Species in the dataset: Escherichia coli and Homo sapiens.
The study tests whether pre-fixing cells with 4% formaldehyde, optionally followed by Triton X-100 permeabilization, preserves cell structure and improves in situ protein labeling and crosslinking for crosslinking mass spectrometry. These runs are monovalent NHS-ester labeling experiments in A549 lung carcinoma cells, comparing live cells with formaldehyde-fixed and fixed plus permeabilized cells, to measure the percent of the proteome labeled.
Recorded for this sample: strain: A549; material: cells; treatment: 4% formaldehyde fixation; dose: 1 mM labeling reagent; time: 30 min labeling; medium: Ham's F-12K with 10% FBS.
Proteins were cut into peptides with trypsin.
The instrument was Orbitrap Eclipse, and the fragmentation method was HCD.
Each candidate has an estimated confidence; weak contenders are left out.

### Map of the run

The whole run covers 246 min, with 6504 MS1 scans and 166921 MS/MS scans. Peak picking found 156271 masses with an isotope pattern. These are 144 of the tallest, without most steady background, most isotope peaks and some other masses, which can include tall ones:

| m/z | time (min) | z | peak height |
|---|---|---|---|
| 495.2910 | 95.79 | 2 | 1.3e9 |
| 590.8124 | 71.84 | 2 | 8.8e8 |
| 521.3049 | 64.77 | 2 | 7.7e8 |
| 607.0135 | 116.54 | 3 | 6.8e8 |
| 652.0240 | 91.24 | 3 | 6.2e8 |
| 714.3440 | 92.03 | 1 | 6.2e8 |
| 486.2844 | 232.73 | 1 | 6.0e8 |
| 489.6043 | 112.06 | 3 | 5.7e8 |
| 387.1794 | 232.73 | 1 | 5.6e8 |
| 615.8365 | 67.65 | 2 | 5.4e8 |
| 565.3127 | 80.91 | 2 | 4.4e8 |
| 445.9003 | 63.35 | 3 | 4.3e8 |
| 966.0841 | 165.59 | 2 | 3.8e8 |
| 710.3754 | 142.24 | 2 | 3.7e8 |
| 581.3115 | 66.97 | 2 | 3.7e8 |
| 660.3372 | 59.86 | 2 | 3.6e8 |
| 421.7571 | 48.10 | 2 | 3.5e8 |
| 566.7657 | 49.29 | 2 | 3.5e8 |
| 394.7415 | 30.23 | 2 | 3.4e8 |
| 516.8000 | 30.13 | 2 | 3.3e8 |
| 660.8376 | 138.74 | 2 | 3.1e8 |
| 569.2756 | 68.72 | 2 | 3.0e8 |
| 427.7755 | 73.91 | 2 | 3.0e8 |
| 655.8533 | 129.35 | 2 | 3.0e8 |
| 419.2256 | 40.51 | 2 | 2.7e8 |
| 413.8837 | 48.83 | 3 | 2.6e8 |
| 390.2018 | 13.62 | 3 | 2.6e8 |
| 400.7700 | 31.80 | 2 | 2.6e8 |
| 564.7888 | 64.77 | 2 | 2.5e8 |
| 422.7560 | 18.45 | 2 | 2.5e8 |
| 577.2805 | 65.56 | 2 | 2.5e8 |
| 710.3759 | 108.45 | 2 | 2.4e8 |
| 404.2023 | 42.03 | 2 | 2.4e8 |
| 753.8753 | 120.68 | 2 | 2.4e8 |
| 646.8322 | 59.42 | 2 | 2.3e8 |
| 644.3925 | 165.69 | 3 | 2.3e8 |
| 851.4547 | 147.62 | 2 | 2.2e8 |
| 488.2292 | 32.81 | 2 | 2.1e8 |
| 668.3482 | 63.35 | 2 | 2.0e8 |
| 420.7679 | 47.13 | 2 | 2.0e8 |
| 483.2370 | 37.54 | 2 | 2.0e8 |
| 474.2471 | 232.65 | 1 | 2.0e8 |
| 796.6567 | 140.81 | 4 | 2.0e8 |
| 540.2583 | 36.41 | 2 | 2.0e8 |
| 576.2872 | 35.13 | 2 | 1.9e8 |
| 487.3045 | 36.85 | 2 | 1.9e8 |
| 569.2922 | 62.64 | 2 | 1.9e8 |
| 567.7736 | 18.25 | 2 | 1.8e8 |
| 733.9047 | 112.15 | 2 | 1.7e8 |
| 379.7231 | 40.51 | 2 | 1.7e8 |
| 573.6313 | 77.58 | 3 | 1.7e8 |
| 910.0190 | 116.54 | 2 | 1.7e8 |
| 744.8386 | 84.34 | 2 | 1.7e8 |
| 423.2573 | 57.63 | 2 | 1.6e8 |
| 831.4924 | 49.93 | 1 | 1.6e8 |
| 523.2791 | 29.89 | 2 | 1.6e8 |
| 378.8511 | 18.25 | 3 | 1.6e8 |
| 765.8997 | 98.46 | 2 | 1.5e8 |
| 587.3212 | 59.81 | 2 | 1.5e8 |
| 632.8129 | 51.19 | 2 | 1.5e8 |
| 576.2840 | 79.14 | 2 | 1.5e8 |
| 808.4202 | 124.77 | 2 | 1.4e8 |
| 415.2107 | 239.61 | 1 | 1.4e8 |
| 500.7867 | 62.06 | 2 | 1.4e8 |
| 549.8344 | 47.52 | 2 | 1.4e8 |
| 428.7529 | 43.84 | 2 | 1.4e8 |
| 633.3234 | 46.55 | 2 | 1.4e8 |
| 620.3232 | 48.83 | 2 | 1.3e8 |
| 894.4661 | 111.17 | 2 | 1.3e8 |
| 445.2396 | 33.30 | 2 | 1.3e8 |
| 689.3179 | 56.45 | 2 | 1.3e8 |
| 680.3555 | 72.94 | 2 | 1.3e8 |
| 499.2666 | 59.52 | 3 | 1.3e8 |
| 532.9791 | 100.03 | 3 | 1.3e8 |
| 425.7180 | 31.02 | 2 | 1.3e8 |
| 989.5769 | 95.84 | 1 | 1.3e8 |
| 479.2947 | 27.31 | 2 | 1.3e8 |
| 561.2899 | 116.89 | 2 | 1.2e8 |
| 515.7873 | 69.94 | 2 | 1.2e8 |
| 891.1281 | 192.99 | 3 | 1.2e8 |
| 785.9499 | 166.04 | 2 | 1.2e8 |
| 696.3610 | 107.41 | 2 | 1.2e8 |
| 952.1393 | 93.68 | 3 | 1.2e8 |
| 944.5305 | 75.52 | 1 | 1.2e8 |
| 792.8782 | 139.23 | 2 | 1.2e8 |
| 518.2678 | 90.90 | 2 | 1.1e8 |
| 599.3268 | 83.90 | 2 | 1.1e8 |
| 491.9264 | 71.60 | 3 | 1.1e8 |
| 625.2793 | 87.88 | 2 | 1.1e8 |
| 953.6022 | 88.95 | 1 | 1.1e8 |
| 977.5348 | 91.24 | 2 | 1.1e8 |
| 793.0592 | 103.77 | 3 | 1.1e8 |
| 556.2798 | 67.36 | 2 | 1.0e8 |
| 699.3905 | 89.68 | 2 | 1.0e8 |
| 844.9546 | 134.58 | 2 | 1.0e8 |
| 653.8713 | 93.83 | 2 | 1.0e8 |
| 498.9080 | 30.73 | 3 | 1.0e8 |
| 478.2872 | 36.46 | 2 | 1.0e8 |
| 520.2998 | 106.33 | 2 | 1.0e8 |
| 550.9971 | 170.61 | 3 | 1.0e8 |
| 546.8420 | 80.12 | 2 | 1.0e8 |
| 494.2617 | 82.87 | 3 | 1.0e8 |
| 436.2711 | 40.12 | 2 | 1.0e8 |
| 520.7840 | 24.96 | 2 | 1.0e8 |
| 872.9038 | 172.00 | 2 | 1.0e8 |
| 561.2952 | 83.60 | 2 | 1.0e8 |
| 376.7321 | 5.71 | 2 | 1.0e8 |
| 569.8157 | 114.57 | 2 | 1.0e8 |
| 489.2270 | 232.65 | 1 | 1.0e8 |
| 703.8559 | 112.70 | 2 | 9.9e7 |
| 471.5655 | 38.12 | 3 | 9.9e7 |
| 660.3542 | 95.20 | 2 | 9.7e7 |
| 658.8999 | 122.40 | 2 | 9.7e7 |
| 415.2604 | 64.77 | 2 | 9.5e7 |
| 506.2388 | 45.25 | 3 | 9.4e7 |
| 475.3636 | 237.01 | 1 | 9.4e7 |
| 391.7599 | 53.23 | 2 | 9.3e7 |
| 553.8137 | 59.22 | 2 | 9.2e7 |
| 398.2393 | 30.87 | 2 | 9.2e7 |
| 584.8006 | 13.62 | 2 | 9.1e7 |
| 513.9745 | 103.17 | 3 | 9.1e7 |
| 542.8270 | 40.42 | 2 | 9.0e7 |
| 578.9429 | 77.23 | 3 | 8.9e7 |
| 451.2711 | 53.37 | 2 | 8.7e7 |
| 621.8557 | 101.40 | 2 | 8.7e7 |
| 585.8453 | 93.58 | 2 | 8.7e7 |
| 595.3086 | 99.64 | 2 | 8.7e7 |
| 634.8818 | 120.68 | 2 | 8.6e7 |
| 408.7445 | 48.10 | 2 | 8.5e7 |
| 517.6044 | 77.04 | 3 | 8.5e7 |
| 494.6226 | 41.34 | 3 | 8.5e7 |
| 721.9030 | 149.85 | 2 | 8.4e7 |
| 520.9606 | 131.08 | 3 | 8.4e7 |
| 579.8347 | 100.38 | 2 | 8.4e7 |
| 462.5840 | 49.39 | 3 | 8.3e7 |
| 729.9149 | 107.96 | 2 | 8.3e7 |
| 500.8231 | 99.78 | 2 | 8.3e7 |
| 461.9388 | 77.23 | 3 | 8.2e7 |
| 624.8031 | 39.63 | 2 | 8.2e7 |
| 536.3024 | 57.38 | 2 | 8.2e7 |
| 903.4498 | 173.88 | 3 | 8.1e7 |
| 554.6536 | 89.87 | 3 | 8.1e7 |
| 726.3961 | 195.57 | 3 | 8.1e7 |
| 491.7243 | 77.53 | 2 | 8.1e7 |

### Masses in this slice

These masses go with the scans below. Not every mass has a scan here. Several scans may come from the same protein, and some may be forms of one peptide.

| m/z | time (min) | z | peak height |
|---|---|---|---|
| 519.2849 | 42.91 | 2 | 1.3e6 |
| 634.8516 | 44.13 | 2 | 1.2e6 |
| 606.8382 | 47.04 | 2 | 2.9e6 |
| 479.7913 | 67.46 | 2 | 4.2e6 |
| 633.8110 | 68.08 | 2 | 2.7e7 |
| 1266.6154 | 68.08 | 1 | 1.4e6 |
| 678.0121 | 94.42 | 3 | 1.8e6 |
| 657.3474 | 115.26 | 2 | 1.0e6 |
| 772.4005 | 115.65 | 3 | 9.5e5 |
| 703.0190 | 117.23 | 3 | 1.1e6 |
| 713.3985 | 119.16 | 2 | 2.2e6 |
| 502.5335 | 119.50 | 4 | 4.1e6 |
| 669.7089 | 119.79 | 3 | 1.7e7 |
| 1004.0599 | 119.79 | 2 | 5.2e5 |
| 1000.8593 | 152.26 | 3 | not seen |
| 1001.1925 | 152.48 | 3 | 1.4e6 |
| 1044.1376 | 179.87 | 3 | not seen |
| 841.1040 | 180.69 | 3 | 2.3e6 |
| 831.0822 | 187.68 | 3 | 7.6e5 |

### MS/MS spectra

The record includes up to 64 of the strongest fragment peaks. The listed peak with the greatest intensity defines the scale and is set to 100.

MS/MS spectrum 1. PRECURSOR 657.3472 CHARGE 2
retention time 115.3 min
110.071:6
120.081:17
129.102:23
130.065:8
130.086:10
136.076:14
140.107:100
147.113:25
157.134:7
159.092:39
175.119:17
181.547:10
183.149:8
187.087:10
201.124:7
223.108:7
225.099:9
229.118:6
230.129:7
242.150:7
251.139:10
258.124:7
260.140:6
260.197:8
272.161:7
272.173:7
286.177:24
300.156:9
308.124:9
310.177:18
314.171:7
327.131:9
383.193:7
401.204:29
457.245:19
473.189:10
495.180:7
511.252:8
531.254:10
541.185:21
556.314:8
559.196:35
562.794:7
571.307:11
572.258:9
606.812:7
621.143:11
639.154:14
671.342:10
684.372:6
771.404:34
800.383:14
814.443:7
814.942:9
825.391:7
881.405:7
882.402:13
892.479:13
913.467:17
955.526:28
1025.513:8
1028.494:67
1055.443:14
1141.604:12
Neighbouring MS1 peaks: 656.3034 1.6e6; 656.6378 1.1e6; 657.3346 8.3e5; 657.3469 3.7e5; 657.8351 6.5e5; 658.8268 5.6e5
Top hit: ATWK[Propionyl]SNYFLK
Confidence in the match: good
Protein: Large ribosomal subunit protein uL10 (RPLP0, P05388) (or a close relative)
Labelled peaks:
m/z 147.113: y1
m/z 260.197: y2
m/z 684.372: y5
m/z 771.404: y6
m/z 955.526: y7
m/z 1141.604: y8
m/z 571.307: y8(2+)
m/z 129.102: y1-18
m/z 130.086: y1-17
m/z 562.794: y8-17(2+)
m/z 120.081: immonium F
m/z 136.076: immonium Y
m/z 159.092: immonium W

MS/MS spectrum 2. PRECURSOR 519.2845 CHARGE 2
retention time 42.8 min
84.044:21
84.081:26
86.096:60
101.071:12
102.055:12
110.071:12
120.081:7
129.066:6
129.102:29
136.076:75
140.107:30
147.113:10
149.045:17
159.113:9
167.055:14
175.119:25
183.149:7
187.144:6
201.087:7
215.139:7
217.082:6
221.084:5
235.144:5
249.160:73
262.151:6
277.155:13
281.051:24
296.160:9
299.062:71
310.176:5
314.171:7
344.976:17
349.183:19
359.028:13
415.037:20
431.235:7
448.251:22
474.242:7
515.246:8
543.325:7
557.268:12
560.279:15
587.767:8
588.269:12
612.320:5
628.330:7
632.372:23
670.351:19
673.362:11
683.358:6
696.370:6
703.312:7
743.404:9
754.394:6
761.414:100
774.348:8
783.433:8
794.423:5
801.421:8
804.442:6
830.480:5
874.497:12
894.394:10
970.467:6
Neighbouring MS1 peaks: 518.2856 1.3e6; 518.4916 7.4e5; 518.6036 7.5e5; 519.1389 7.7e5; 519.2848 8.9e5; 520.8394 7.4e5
Top hit: YIEK[Propionyl]VSSR
Confidence in the match: good
Protein: DNA replication licensing factor MCM2 (MCM2, P49736)
Labelled peaks:
m/z 175.119: y1
m/z 262.151: y2
m/z 349.183: y3
m/z 448.251: y4
m/z 632.372: y5
m/z 761.414: y6
m/z 874.497: y7
m/z 277.155: b2
m/z 743.404: y6-18
m/z 249.160: a2
m/z 296.160: internal EK[Propionyl]-18
m/z 314.171: internal EK[Propionyl]
m/z 84.044: immonium E-18
m/z 86.096: immonium L/I
m/z 102.055: immonium E
m/z 136.076: immonium Y

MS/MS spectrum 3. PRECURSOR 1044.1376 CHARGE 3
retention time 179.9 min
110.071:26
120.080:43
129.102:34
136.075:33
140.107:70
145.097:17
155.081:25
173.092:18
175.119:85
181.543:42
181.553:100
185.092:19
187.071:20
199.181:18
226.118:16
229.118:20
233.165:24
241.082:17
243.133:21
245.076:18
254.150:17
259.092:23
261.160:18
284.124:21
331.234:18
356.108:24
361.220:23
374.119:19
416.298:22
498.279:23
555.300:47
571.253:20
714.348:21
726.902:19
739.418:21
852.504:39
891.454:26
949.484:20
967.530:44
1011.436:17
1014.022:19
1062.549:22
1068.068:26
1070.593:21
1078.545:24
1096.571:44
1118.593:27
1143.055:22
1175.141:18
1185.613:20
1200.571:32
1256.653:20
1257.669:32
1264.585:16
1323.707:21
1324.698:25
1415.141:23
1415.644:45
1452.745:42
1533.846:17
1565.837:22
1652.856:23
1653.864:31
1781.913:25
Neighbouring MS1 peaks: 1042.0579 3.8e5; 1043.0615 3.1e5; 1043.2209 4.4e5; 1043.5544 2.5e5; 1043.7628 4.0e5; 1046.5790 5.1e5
Top hit: ATEDGEEDEEMIESIENLEDLK[Propionyl]GHSVR
Confidence in the match: good
Protein: DNA replication licensing factor MCM2 (MCM2, P49736)
Labelled peaks:
m/z 175.119: y1
m/z 361.220: y3
m/z 498.279: y4
m/z 555.300: y5
m/z 739.418: y6
m/z 852.504: y7
m/z 967.530: y8
m/z 1096.571: y9
m/z 1323.707: y11
m/z 1452.745: y12
m/z 1565.837: y13
m/z 1652.856: y14
m/z 1781.913: y15
m/z 891.454: y15(2+)
m/z 1264.585: y21(2+)
m/z 1415.141: y24(2+)
m/z 173.092: b2
m/z 155.081: b2-18
m/z 284.124: b3-18
m/z 145.097: a2
m/z 356.108: internal EED-18
m/z 374.119: internal EED
m/z 110.071: immonium H
m/z 1415.644: y24(2+) M+1
m/z 1653.864: y14 M+1

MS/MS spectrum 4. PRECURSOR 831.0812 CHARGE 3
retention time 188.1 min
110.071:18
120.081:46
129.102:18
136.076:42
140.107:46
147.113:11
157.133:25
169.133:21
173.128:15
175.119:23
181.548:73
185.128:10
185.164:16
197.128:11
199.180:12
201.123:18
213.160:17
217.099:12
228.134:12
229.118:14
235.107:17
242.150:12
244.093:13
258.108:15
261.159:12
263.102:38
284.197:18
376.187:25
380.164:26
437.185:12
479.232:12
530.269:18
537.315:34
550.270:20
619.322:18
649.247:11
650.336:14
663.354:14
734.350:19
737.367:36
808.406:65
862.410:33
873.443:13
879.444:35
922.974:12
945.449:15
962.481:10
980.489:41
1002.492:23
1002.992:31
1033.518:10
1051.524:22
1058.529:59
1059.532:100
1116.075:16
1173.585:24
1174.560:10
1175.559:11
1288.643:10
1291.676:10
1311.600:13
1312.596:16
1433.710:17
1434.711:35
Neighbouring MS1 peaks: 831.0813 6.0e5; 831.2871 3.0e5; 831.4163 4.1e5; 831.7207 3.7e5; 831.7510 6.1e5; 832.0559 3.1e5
Top hit: FDILC[Carbamidomethyl]VVRDTVDPVQDEMLAR
Confidence in the match: good
Protein: DNA replication licensing factor MCM2 (MCM2, P49736)
Labelled peaks:
m/z 175.119: y1
m/z 619.322: y5
m/z 734.350: y6
m/z 862.410: y7
m/z 1058.529: y9
m/z 263.102: b2
m/z 376.187: b3
m/z 1433.710: b12
m/z 879.444: b15(2+)
m/z 235.107: a2
m/z 120.081: immonium F

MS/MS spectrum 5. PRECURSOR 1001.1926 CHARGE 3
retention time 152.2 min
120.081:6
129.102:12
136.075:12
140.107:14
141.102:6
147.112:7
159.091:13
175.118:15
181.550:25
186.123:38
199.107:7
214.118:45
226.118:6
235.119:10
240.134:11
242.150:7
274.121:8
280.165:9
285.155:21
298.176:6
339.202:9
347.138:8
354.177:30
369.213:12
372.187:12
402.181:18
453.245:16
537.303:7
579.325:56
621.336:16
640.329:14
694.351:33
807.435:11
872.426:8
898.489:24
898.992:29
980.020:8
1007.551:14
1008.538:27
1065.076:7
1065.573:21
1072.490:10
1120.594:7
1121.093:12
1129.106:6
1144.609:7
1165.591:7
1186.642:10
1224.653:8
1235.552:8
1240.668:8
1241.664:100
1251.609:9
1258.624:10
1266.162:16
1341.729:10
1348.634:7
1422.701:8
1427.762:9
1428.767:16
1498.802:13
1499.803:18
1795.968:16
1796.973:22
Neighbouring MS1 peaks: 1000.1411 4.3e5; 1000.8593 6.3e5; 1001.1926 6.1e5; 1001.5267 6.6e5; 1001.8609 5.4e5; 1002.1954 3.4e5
Top hit: NVASVC[Carbamidomethyl]LQIGYPTVASVPHSIINGYK[Carboxymethyl]R
Confidence in the match: speculative
Protein: Large ribosomal subunit protein uL10 (RPLP0, P05388), if the peptide is right
Labelled peaks:
m/z 175.118: y1
m/z 1008.538: y8
m/z 1341.729: y11
m/z 1428.767: y12
m/z 1499.803: y13
m/z 1796.973: y16
m/z 898.992: y16(2+)
m/z 1065.573: y19(2+)
m/z 1266.162: y22(2+)
m/z 214.118: b2
m/z 285.155: b3
m/z 372.187: b4
m/z 872.426: b8
m/z 1224.653: y10-18
m/z 1120.594: y20-18(2+)
m/z 1121.093: y20-17(2+)
m/z 354.177: b4-18
m/z 453.245: b5-18
m/z 186.123: a2
m/z 280.165: internal PTV-18
m/z 298.176: internal PTV
m/z 347.138: internal SVC[Carbamidomethyl]
m/z 369.213: internal PTVA
m/z 402.181: internal C[Carbamidomethyl]LQ
m/z 136.075: immonium Y

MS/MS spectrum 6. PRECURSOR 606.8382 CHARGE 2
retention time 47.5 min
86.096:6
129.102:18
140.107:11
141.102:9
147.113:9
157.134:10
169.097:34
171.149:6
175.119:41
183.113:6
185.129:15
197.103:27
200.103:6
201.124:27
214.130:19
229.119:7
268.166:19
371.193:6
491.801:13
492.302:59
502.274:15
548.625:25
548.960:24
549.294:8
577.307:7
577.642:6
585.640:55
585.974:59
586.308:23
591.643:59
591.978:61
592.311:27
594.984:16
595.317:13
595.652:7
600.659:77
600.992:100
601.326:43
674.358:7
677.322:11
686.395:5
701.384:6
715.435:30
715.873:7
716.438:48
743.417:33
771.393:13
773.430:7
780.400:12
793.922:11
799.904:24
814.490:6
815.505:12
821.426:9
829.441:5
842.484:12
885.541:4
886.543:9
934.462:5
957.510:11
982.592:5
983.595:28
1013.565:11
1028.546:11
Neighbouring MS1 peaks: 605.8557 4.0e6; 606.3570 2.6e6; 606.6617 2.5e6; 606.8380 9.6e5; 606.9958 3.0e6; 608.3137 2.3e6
Top hit: IQESPGKVAAGR
Confidence in the match: tentative
Protein: DNA replication licensing factor MCM2 (MCM2, P49736), if the peptide is right
Labelled peaks:
m/z 175.119: y1
m/z 842.484: y9
m/z 371.193: b3
m/z 214.130: y2-18
m/z 86.096: immonium L/I

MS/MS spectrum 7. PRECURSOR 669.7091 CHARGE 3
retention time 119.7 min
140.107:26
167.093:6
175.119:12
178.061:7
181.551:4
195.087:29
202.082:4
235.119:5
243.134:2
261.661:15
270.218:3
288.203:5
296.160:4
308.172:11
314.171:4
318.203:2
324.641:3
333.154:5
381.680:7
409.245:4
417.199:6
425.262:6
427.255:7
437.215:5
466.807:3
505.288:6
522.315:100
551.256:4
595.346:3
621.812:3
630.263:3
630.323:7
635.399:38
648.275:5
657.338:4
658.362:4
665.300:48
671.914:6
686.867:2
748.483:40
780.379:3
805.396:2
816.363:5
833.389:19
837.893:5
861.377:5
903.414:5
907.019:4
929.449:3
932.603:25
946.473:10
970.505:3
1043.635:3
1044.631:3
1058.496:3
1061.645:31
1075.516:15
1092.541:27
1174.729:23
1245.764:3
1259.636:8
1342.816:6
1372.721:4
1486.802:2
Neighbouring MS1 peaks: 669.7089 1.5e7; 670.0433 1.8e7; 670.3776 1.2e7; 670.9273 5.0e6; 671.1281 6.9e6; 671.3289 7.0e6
Top hit: GHLENNPALEK[Propionyl]LLPHIR
Confidence in the match: good
Protein: Large ribosomal subunit protein uL10 (RPLP0, P05388)
Labelled peaks:
m/z 175.119: y1
m/z 288.203: y2
m/z 425.262: y3
m/z 522.315: y4
m/z 261.661: y4(2+)
m/z 635.399: y5
m/z 318.203: y5(2+)
m/z 748.483: y6
m/z 932.603: y7
m/z 466.807: y7(2+)
m/z 1061.645: y8
m/z 1174.729: y9
m/z 1245.764: y10
m/z 1342.816: y11
m/z 671.914: y11(2+)
m/z 907.019: y15(2+)
m/z 195.087: b2
m/z 308.172: b3
m/z 437.215: b4
m/z 551.256: b5
m/z 665.300: b6
m/z 333.154: b6(2+)
m/z 381.680: b7(2+)
m/z 833.389: b8
m/z 417.199: b8(2+)
m/z 946.473: b9
m/z 1075.516: b10
m/z 1259.636: b11
m/z 630.323: b11(2+)
m/z 1372.721: b12
m/z 686.867: b12(2+)
m/z 505.288: y4-17
m/z 1043.635: y8-18
m/z 648.275: b6-17
m/z 324.641: b6-17(2+)
m/z 816.363: b8-17
m/z 929.449: b9-17
m/z 1058.496: b10-17
m/z 621.812: b11-17(2+)
m/z 167.093: a2
m/z 805.396: a8
m/z 235.119: internal PH
m/z 243.134: internal LE
m/z 296.160: internal EK[Propionyl]-18
m/z 314.171: internal EK[Propionyl]
m/z 409.245: internal LEK[Propionyl]-18
m/z 427.255: internal LEK[Propionyl]
m/z 595.346: internal PALEK[Propionyl]
m/z 1044.631: y8-18 M+1

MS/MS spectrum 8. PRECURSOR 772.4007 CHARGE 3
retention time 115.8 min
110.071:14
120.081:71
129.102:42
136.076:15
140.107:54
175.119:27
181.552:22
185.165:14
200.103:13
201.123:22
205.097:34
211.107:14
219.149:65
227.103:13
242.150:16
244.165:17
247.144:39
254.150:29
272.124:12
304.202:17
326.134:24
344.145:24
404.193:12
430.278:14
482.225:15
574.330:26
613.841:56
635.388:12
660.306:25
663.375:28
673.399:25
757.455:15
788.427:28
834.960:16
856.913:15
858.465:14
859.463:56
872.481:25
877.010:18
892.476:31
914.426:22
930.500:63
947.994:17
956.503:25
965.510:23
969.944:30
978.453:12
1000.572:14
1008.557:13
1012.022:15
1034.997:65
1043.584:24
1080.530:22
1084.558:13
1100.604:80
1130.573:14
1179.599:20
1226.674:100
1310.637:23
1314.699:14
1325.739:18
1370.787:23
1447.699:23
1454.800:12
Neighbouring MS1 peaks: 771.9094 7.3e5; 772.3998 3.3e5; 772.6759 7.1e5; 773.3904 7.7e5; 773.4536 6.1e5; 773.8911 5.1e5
Top hit: FGAQQDTIEVPEKDLVDK[Propionyl]AR
Confidence in the match: fair
Protein: DNA replication licensing factor MCM2 (MCM2, P49736), if the peptide is right
Labelled peaks:
m/z 175.119: y1
m/z 430.278: y3
m/z 757.455: y6
m/z 872.481: y7
m/z 1000.572: y8
m/z 1226.674: y10
m/z 613.841: y10(2+)
m/z 1325.739: y11
m/z 663.375: y11(2+)
m/z 834.960: y14(2+)
m/z 892.476: y15(2+)
m/z 956.503: y16(2+)
m/z 1084.558: y19(2+)
m/z 205.097: b2
m/z 404.193: b4
m/z 947.994: y16-17(2+)
m/z 1012.022: y17-17(2+)
m/z 120.081: immonium F

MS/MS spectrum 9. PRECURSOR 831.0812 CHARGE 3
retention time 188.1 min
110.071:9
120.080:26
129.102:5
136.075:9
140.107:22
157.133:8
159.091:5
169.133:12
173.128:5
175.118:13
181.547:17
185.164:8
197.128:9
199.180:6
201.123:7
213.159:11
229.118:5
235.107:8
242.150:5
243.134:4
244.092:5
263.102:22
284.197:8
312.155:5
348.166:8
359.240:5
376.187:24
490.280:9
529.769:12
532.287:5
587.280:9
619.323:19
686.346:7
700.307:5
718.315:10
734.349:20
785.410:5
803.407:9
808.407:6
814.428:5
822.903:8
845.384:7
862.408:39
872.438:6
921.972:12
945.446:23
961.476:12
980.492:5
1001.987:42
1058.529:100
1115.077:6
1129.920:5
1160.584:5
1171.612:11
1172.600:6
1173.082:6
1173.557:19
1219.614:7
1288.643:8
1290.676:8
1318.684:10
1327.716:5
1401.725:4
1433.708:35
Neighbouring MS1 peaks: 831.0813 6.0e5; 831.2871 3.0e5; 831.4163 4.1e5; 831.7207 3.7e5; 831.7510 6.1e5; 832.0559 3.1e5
The same precursor as scan 4 and at about the same time. The peaks in common include scan 4's b2, b3, b12, y1, y5, y6, y7 and y9.
Top hit: FDILC[Carbamidomethyl]VVRDTVDPVQDEMLAR
Confidence in the match: firm
Protein: DNA replication licensing factor MCM2 (MCM2, P49736)
Labelled peaks:
m/z 175.118: y1
m/z 359.240: y3
m/z 490.280: y4
m/z 619.323: y5
m/z 734.349: y6
m/z 862.408: y7
m/z 961.476: y8
m/z 1058.529: y9
m/z 529.769: y9(2+)
m/z 1173.557: y10
m/z 587.280: y10(2+)
m/z 822.903: y14(2+)
m/z 872.438: y15(2+)
m/z 921.972: y16(2+)
m/z 1001.987: y17(2+)
m/z 1115.077: y19(2+)
m/z 263.102: b2
m/z 376.187: b3
m/z 1219.614: b10
m/z 1318.684: b11
m/z 1433.708: b12
m/z 845.384: y7-17
m/z 235.107: a2
m/z 169.133: internal PV-28
m/z 173.128: internal TV-28
m/z 197.128: internal PV
m/z 201.123: internal TV
m/z 229.118: internal DI
m/z 244.092: internal QD
m/z 312.155: internal VDP
m/z 120.080: immonium F

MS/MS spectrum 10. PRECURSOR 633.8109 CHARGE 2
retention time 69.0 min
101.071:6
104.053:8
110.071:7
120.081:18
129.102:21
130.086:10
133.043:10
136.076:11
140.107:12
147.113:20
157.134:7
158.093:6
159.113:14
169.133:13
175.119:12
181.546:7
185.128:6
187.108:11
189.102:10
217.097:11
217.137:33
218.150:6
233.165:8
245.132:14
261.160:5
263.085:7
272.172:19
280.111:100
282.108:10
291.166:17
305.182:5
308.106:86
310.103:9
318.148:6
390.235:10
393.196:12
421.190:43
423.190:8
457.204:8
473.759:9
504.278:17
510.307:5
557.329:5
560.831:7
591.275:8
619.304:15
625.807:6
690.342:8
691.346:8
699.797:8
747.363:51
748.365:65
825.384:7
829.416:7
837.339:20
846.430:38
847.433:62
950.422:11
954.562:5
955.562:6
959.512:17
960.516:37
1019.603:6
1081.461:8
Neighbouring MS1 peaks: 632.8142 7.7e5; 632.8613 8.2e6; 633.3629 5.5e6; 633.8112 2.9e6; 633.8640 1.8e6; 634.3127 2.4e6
Top hit: C[Carbamidomethyl]FIVGADNVGSK
Confidence in the match: firm
Protein: Large ribosomal subunit protein uL10 (RPLP0, P05388) (or a close relative)
Labelled peaks:
m/z 147.113: y1
m/z 291.166: y3
m/z 390.235: y4
m/z 504.278: y5
m/z 619.304: y6
m/z 690.342: y7
m/z 747.363: y8
m/z 846.430: y9
m/z 959.512: y10
m/z 308.106: b2
m/z 421.190: b3
m/z 129.102: y1-18
m/z 130.086: y1-17
m/z 133.043: a1
m/z 280.111: a2
m/z 393.196: a3
m/z 233.165: internal FI-28
m/z 261.160: internal FI
m/z 120.081: immonium F
Likely interfering peptide: SVMIDEDMTAR [z=2] - y1 175.119, b2 187.108, b3 318.148, y7 837.339, y8 950.422, y9 1081.461

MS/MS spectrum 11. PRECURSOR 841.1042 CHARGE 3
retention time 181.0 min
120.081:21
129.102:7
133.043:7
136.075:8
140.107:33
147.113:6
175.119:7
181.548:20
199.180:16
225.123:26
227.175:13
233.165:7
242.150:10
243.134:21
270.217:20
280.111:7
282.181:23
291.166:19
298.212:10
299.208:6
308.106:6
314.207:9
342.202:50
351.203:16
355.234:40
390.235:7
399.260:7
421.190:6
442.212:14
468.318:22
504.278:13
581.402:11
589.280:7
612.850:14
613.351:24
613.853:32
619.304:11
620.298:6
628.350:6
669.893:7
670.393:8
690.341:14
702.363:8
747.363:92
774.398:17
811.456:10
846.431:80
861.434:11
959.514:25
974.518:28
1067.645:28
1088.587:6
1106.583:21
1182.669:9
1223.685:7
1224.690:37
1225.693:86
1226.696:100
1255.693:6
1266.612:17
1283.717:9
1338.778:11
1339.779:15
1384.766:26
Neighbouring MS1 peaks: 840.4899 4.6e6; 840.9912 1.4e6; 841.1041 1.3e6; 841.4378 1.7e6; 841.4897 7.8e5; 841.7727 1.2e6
Compared with scan 10, the neutral mass is about 1254.68 Da heavier. Recurring here: that scan's y3, y4, y5, y6, y7, y8, y9 and y10.
Top hit: IIQLLDDYPK[Propionyl]C[Carbamidomethyl]FIVGADNVGSK
Confidence in the match: good
Protein: Large ribosomal subunit protein uL10 (RPLP0, P05388) (or a close relative)
Labelled peaks:
m/z 147.113: y1
m/z 291.166: y3
m/z 390.235: y4
m/z 504.278: y5
m/z 619.304: y6
m/z 690.341: y7
m/z 747.363: y8
m/z 846.431: y9
m/z 959.514: y10
m/z 1106.583: y11
m/z 1266.612: y12
m/z 774.398: y14(2+)
m/z 227.175: b2
m/z 355.234: b3
m/z 468.318: b4
m/z 581.402: b5
m/z 811.456: b7
m/z 974.518: b8
m/z 1255.693: b10
m/z 628.350: b10(2+)
m/z 129.102: y1-18
m/z 199.180: a2
m/z 242.150: internal IQ
m/z 280.111: internal C[Carbamidomethyl]F-28
m/z 282.181: internal PK[Propionyl]
m/z 308.106: internal C[Carbamidomethyl]F
m/z 342.202: internal LLD
m/z 421.190: internal C[Carbamidomethyl]FI
m/z 442.212: internal PK[Propionyl]C[Carbamidomethyl]
m/z 589.280: internal PK[Propionyl]C[Carbamidomethyl]F
m/z 702.363: internal PK[Propionyl]C[Carbamidomethyl]FI
m/z 120.081: immonium F
m/z 133.043: immonium C(cam)
m/z 136.075: immonium Y

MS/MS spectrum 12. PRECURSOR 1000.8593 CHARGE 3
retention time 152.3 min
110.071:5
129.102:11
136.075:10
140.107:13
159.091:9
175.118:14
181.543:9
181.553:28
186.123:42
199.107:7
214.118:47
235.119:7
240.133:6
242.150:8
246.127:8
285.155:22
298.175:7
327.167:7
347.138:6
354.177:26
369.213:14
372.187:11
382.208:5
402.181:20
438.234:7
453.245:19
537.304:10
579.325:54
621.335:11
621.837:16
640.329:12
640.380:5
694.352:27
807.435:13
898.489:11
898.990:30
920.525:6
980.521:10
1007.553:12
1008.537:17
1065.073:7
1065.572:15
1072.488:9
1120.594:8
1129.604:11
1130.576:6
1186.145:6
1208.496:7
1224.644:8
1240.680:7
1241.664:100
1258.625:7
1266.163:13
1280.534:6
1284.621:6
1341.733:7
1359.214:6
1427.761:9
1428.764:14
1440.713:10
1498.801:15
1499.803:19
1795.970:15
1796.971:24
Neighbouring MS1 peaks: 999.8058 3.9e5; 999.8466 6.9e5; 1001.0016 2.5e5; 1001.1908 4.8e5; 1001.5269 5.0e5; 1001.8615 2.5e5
Top hit: NVASVC[Carbamidomethyl]LQIGYPTVASVPHSIINGYK[Carbamidomethyl]R
Confidence in the match: fair
Protein: Large ribosomal subunit protein uL10 (RPLP0, P05388), if the peptide is right
Labelled peaks:
m/z 175.118: y1
m/z 694.352: y5
m/z 807.435: y6
m/z 920.525: y7
m/z 1007.553: y8
m/z 1241.664: y10
m/z 621.335: y10(2+)
m/z 1427.761: y12
m/z 1498.801: y13
m/z 1795.970: y16
m/z 898.489: y16(2+)
m/z 1008.537: y18(2+)
m/z 1065.073: y19(2+)
m/z 214.118: b2
m/z 285.155: b3
m/z 372.187: b4
m/z 1224.644: y10-17
m/z 1120.594: y20-17(2+)
m/z 354.177: b4-18
m/z 453.245: b5-18
m/z 1284.621: b12-18
m/z 186.123: a2
m/z 199.107: internal PT
m/z 235.119: internal PH
m/z 242.150: internal LQ
m/z 298.175: internal PTV
m/z 347.138: internal SVC[Carbamidomethyl]
m/z 369.213: internal PTVA
m/z 402.181: internal C[Carbamidomethyl]LQ
m/z 110.071: immonium H
m/z 136.075: immonium Y
m/z 621.837: y10(2+) M+1
m/z 1065.572: y19(2+) M+1
m/z 1428.764: y12 M+1
m/z 1499.803: y13 M+1
m/z 1796.971: y16 M+1

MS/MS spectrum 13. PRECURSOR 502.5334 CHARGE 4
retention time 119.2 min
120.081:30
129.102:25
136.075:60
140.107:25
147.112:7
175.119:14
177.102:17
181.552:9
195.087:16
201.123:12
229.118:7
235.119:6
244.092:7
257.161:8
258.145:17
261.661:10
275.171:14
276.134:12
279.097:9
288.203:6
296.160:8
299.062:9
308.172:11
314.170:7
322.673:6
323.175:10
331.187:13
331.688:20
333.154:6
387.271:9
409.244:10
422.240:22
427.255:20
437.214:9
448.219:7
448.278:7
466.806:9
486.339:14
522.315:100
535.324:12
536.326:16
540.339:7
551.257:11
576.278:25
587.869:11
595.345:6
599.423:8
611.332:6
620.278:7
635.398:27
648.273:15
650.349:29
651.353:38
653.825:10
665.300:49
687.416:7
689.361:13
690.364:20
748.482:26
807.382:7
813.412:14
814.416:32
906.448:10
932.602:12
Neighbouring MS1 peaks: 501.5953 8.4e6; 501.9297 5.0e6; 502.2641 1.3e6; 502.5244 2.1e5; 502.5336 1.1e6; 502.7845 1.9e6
Same neutral mass as scan 7, at another charge and at about the same time. Recurring here: scan 7's y1, y2, y4, y4(2+), y5, y6, y7 and y7(2+).
Top hit: GHLENNPALEK[Propionyl]LLPHIR
Confidence in the match: good
Protein: Large ribosomal subunit protein uL10 (RPLP0, P05388)
Labelled peaks:
m/z 175.119: y1
m/z 288.203: y2
m/z 522.315: y4
m/z 261.661: y4(2+)
m/z 635.398: y5
m/z 748.482: y6
m/z 932.602: y7
m/z 466.806: y7(2+)
m/z 587.869: y9(2+)
m/z 448.278: y11(3+)
m/z 195.087: b2
m/z 308.172: b3
m/z 437.214: b4
m/z 551.257: b5
m/z 276.134: b5(2+)
m/z 665.300: b6
m/z 333.154: b6(2+)
m/z 648.273: b6-17
m/z 296.160: internal ALE-18
m/z 314.170: internal ALE
m/z 409.244: internal LEK[Propionyl]-18
m/z 427.255: internal LEK[Propionyl]
m/z 540.339: internal LEK[Propionyl]L
m/z 595.345: internal PALEK[Propionyl]

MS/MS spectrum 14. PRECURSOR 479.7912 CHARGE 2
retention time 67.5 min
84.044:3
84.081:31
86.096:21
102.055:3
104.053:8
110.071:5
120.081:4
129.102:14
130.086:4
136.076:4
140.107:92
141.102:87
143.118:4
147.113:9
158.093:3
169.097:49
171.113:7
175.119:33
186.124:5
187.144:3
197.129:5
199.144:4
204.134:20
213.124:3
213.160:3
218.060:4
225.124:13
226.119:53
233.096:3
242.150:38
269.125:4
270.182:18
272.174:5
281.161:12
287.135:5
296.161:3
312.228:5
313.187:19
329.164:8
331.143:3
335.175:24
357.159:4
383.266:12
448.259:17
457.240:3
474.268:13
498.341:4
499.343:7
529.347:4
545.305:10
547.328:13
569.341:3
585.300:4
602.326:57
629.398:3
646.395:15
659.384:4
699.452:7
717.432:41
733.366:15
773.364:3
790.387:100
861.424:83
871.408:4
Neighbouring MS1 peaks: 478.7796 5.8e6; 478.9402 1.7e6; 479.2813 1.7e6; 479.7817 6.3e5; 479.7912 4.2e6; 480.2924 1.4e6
Top hit: GK[Propionyl]AVVLMGK
Confidence in the match: good
Protein: Large ribosomal subunit protein uL10 (RPLP0, P05388)
Labelled peaks:
m/z 147.113: y1
m/z 204.134: y2
m/z 335.175: y3
m/z 448.259: y4
m/z 547.328: y5
m/z 646.395: y6
m/z 717.432: y7
m/z 242.150: b2
m/z 313.187: b3
m/z 129.102: y1-18
m/z 130.086: y1-17
m/z 186.124: y2-18
m/z 225.124: b2-17
m/z 296.161: b3-17
m/z 270.182: internal AVV
m/z 312.228: internal VVL
m/z 383.266: internal AVVL
m/z 84.081: immonium K-17
m/z 86.096: immonium L/I
m/z 104.053: immonium M

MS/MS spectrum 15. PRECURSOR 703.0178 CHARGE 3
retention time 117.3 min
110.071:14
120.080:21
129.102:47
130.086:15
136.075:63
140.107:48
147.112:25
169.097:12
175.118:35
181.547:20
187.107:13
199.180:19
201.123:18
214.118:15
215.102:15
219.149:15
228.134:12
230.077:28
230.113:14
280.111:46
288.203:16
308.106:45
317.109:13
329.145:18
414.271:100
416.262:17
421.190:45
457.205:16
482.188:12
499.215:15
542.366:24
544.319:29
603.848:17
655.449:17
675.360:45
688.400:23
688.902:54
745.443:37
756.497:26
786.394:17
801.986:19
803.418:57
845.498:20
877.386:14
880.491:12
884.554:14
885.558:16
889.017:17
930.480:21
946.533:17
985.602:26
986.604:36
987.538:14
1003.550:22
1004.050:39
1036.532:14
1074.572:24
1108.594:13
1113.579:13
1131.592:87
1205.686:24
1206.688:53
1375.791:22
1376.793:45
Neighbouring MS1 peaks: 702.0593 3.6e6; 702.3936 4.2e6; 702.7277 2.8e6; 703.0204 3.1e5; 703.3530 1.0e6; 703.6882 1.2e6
Relative to scan 10, the neutral mass is about 840.42 Da heavier. Shared peaks include that scan's b2 and b3. Moved by the same mass: that scan's y1 to 987.538 (y7 here), y3 to 1131.592 (y9 here).
Top hit: C[Carbamidomethyl]FIVGADNVGSK[Propionyl]QMQQIR
Confidence in the match: good
Protein: Large ribosomal subunit protein uL10 (RPLP0, P05388) (or a close relative)
Labelled peaks:
m/z 175.118: y1
m/z 288.203: y2
m/z 416.262: y3
m/z 544.319: y4
m/z 675.360: y5
m/z 803.418: y6
m/z 987.538: y7
m/z 1074.572: y8
m/z 1131.592: y9
m/z 308.106: b2
m/z 421.190: b3
m/z 877.386: b8
m/z 786.394: y6-17
m/z 1113.579: y9-18
m/z 280.111: a2
m/z 228.134: internal VGA
m/z 329.145: internal DNV
m/z 120.080: immonium F

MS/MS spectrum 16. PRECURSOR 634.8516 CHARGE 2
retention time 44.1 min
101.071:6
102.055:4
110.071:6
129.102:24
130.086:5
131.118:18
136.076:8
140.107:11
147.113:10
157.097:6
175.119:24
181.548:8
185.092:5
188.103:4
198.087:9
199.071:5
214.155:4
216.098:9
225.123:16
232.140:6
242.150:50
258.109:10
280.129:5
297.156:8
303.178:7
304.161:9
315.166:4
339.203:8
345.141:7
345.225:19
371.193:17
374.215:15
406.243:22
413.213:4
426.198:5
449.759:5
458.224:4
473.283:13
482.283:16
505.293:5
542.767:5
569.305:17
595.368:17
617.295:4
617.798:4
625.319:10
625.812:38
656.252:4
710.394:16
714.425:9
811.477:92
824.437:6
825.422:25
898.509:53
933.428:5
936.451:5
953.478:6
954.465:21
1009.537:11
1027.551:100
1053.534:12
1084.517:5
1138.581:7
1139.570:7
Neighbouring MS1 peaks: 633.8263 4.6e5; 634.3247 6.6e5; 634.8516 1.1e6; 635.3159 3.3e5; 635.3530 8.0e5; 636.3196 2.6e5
Top hit: IQESPGK[Propionyl]VAAGR
Confidence in the match: good
Protein: DNA replication licensing factor MCM2 (MCM2, P49736)
Labelled peaks:
m/z 175.119: y1
m/z 232.140: y2
m/z 303.178: y3
m/z 374.215: y4
m/z 473.283: y5
m/z 714.425: y7
m/z 811.477: y8
m/z 406.243: y8(2+)
m/z 898.509: y9
m/z 449.759: y9(2+)
m/z 1027.551: y10
m/z 242.150: b2
m/z 371.193: b3
m/z 458.224: b4
m/z 1009.537: y10-18
m/z 1138.581: y11-17
m/z 569.305: y11-18(2+)
m/z 225.123: b2-17
m/z 214.155: a2
m/z 157.097: internal SP-28
m/z 185.092: internal SP
m/z 258.109: internal QE
m/z 339.203: internal PGK[Propionyl]
m/z 345.141: internal QES
m/z 101.071: immonium Q
m/z 102.055: immonium E

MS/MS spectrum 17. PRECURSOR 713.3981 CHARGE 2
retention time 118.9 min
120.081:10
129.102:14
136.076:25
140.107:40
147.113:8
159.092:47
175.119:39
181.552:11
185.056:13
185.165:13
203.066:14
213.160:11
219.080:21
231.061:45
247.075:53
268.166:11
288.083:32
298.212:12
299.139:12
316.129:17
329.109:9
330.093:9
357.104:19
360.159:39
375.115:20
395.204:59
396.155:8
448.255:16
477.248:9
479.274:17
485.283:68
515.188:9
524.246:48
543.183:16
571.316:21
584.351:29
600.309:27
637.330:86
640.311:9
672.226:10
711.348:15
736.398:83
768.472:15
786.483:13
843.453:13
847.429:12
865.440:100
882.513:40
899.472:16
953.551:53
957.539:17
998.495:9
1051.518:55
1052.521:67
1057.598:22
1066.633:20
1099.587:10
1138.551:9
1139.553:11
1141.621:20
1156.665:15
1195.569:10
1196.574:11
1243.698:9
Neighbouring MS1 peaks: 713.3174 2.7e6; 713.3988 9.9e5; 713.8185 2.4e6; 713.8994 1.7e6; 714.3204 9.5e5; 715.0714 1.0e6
Top hit: DMLLANK[Propionyl]VPAAAR
Confidence in the match: good
Protein: Large ribosomal subunit protein uL10 (RPLP0, P05388) (or a close relative)
Labelled peaks:
m/z 175.119: y1
m/z 485.283: y5
m/z 584.351: y6
m/z 768.472: y7
m/z 882.513: y8
m/z 953.551: y9
m/z 1066.633: y10
m/z 247.075: b2
m/z 360.159: b3
m/z 640.311: b6-18
m/z 219.080: a2
m/z 268.166: internal VPA
m/z 298.212: internal LLA

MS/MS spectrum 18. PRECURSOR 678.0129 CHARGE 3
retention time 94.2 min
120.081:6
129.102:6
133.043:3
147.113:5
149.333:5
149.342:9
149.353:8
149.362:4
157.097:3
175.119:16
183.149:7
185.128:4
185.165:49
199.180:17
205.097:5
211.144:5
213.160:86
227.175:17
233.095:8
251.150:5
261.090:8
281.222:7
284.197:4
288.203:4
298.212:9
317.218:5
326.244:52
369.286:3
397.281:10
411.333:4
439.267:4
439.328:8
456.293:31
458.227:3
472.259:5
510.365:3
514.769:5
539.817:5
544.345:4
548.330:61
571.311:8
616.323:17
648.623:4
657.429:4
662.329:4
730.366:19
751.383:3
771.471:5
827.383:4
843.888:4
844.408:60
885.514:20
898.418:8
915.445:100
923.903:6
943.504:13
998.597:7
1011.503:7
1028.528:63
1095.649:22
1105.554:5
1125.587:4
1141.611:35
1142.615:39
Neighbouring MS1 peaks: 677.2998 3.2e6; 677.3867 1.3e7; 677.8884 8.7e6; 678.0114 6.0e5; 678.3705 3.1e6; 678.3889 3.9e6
Top hit: FGAQQDTIEVPEKDLVDK
Confidence in the match: tentative
Protein: DNA replication licensing factor MCM2 (MCM2, P49736), if the peptide is right
Labelled peaks:
m/z 147.113: y1
m/z 943.504: y8
m/z 472.259: y8(2+)
m/z 205.097: b2
m/z 129.102: y1-18
m/z 571.311: y5-18
m/z 120.081: immonium F
Likely interfering peptide: LVILANNC[Carbamidomethyl]PALR [z=2] - y1 175.119, b2 213.160, y2 288.203, b3 326.244, b4 439.328, y4 456.293, b5 510.365, y5 616.323, y6 730.366, y7 844.408, y8 915.445, y9 1028.528, y10 1141.611

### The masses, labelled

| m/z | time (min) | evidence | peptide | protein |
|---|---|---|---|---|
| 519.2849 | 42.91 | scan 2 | YIEK[Propionyl]VSSR | MCM2 |
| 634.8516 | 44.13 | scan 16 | IQESPGK[Propionyl]VAAGR | MCM2 |
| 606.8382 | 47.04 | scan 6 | IQESPGKVAAGR (only a guess) | MCM2, if the peptide is right |
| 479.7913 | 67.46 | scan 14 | GK[Propionyl]AVVLMGK | RPLP0 |
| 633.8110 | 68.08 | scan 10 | C[Carbamidomethyl]FIVGADNVGSK | RPLP0 (or a close relative) |
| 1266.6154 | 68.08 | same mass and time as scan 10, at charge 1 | C[Carbamidomethyl]FIVGADNVGSK | RPLP0 (or a close relative) |
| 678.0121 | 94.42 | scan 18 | FGAQQDTIEVPEKDLVDK (uncertain) | MCM2, if the peptide is right |
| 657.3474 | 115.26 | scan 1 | ATWK[Propionyl]SNYFLK | RPLP0 (or a close relative) |
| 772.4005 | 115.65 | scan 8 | FGAQQDTIEVPEKDLVDK[Propionyl]AR (uncertain) | MCM2, if the peptide is right |
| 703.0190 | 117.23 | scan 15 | C[Carbamidomethyl]FIVGADNVGSK[Propionyl]QMQQIR | RPLP0 (or a close relative) |
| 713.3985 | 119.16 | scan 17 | DMLLANK[Propionyl]VPAAAR | RPLP0 (or a close relative) |
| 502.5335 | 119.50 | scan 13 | GHLENNPALEK[Propionyl]LLPHIR | RPLP0 |
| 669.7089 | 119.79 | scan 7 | GHLENNPALEK[Propionyl]LLPHIR | RPLP0 |
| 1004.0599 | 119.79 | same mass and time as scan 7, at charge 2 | GHLENNPALEK[Propionyl]LLPHIR | RPLP0 |
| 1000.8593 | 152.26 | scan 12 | NVASVC[Carbamidomethyl]LQIGYPTVASVPHSIINGYK[Carbamidomethyl]R (uncertain) | RPLP0, if the peptide is right |
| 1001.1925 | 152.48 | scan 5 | NVASVC[Carbamidomethyl]LQIGYPTVASVPHSIINGYK[Carboxymethyl]R (only a guess) | RPLP0, if the peptide is right |
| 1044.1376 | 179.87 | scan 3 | ATEDGEEDEEMIESIENLEDLK[Propionyl]GHSVR | MCM2 |
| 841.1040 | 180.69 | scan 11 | IIQLLDDYPK[Propionyl]C[Carbamidomethyl]FIVGADNVGSK | RPLP0 (or a close relative) |
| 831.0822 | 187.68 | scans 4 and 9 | FDILC[Carbamidomethyl]VVRDTVDPVQDEMLAR | MCM2 |

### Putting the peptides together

- Scans 1, 7, 10, 11, 13, 14, 15 and 17: 7 peptides of Large ribosomal subunit protein uL10 (RPLP0, P05388). These scans cover residues 7-44, 49-57, 67-83 and 100-112 of its 317 residues. 5 of the peptides could also come from a close relative. Scans 5 and 12 may belong here too.
- Scans 2, 3, 4, 9 and 16: 4 peptides of DNA replication licensing factor MCM2 (MCM2, P49736). These scans cover residues 157-183, 378-389, 535-542 and 657-677 of its 904 residues. Scans 6, 8 and 18 may belong here too.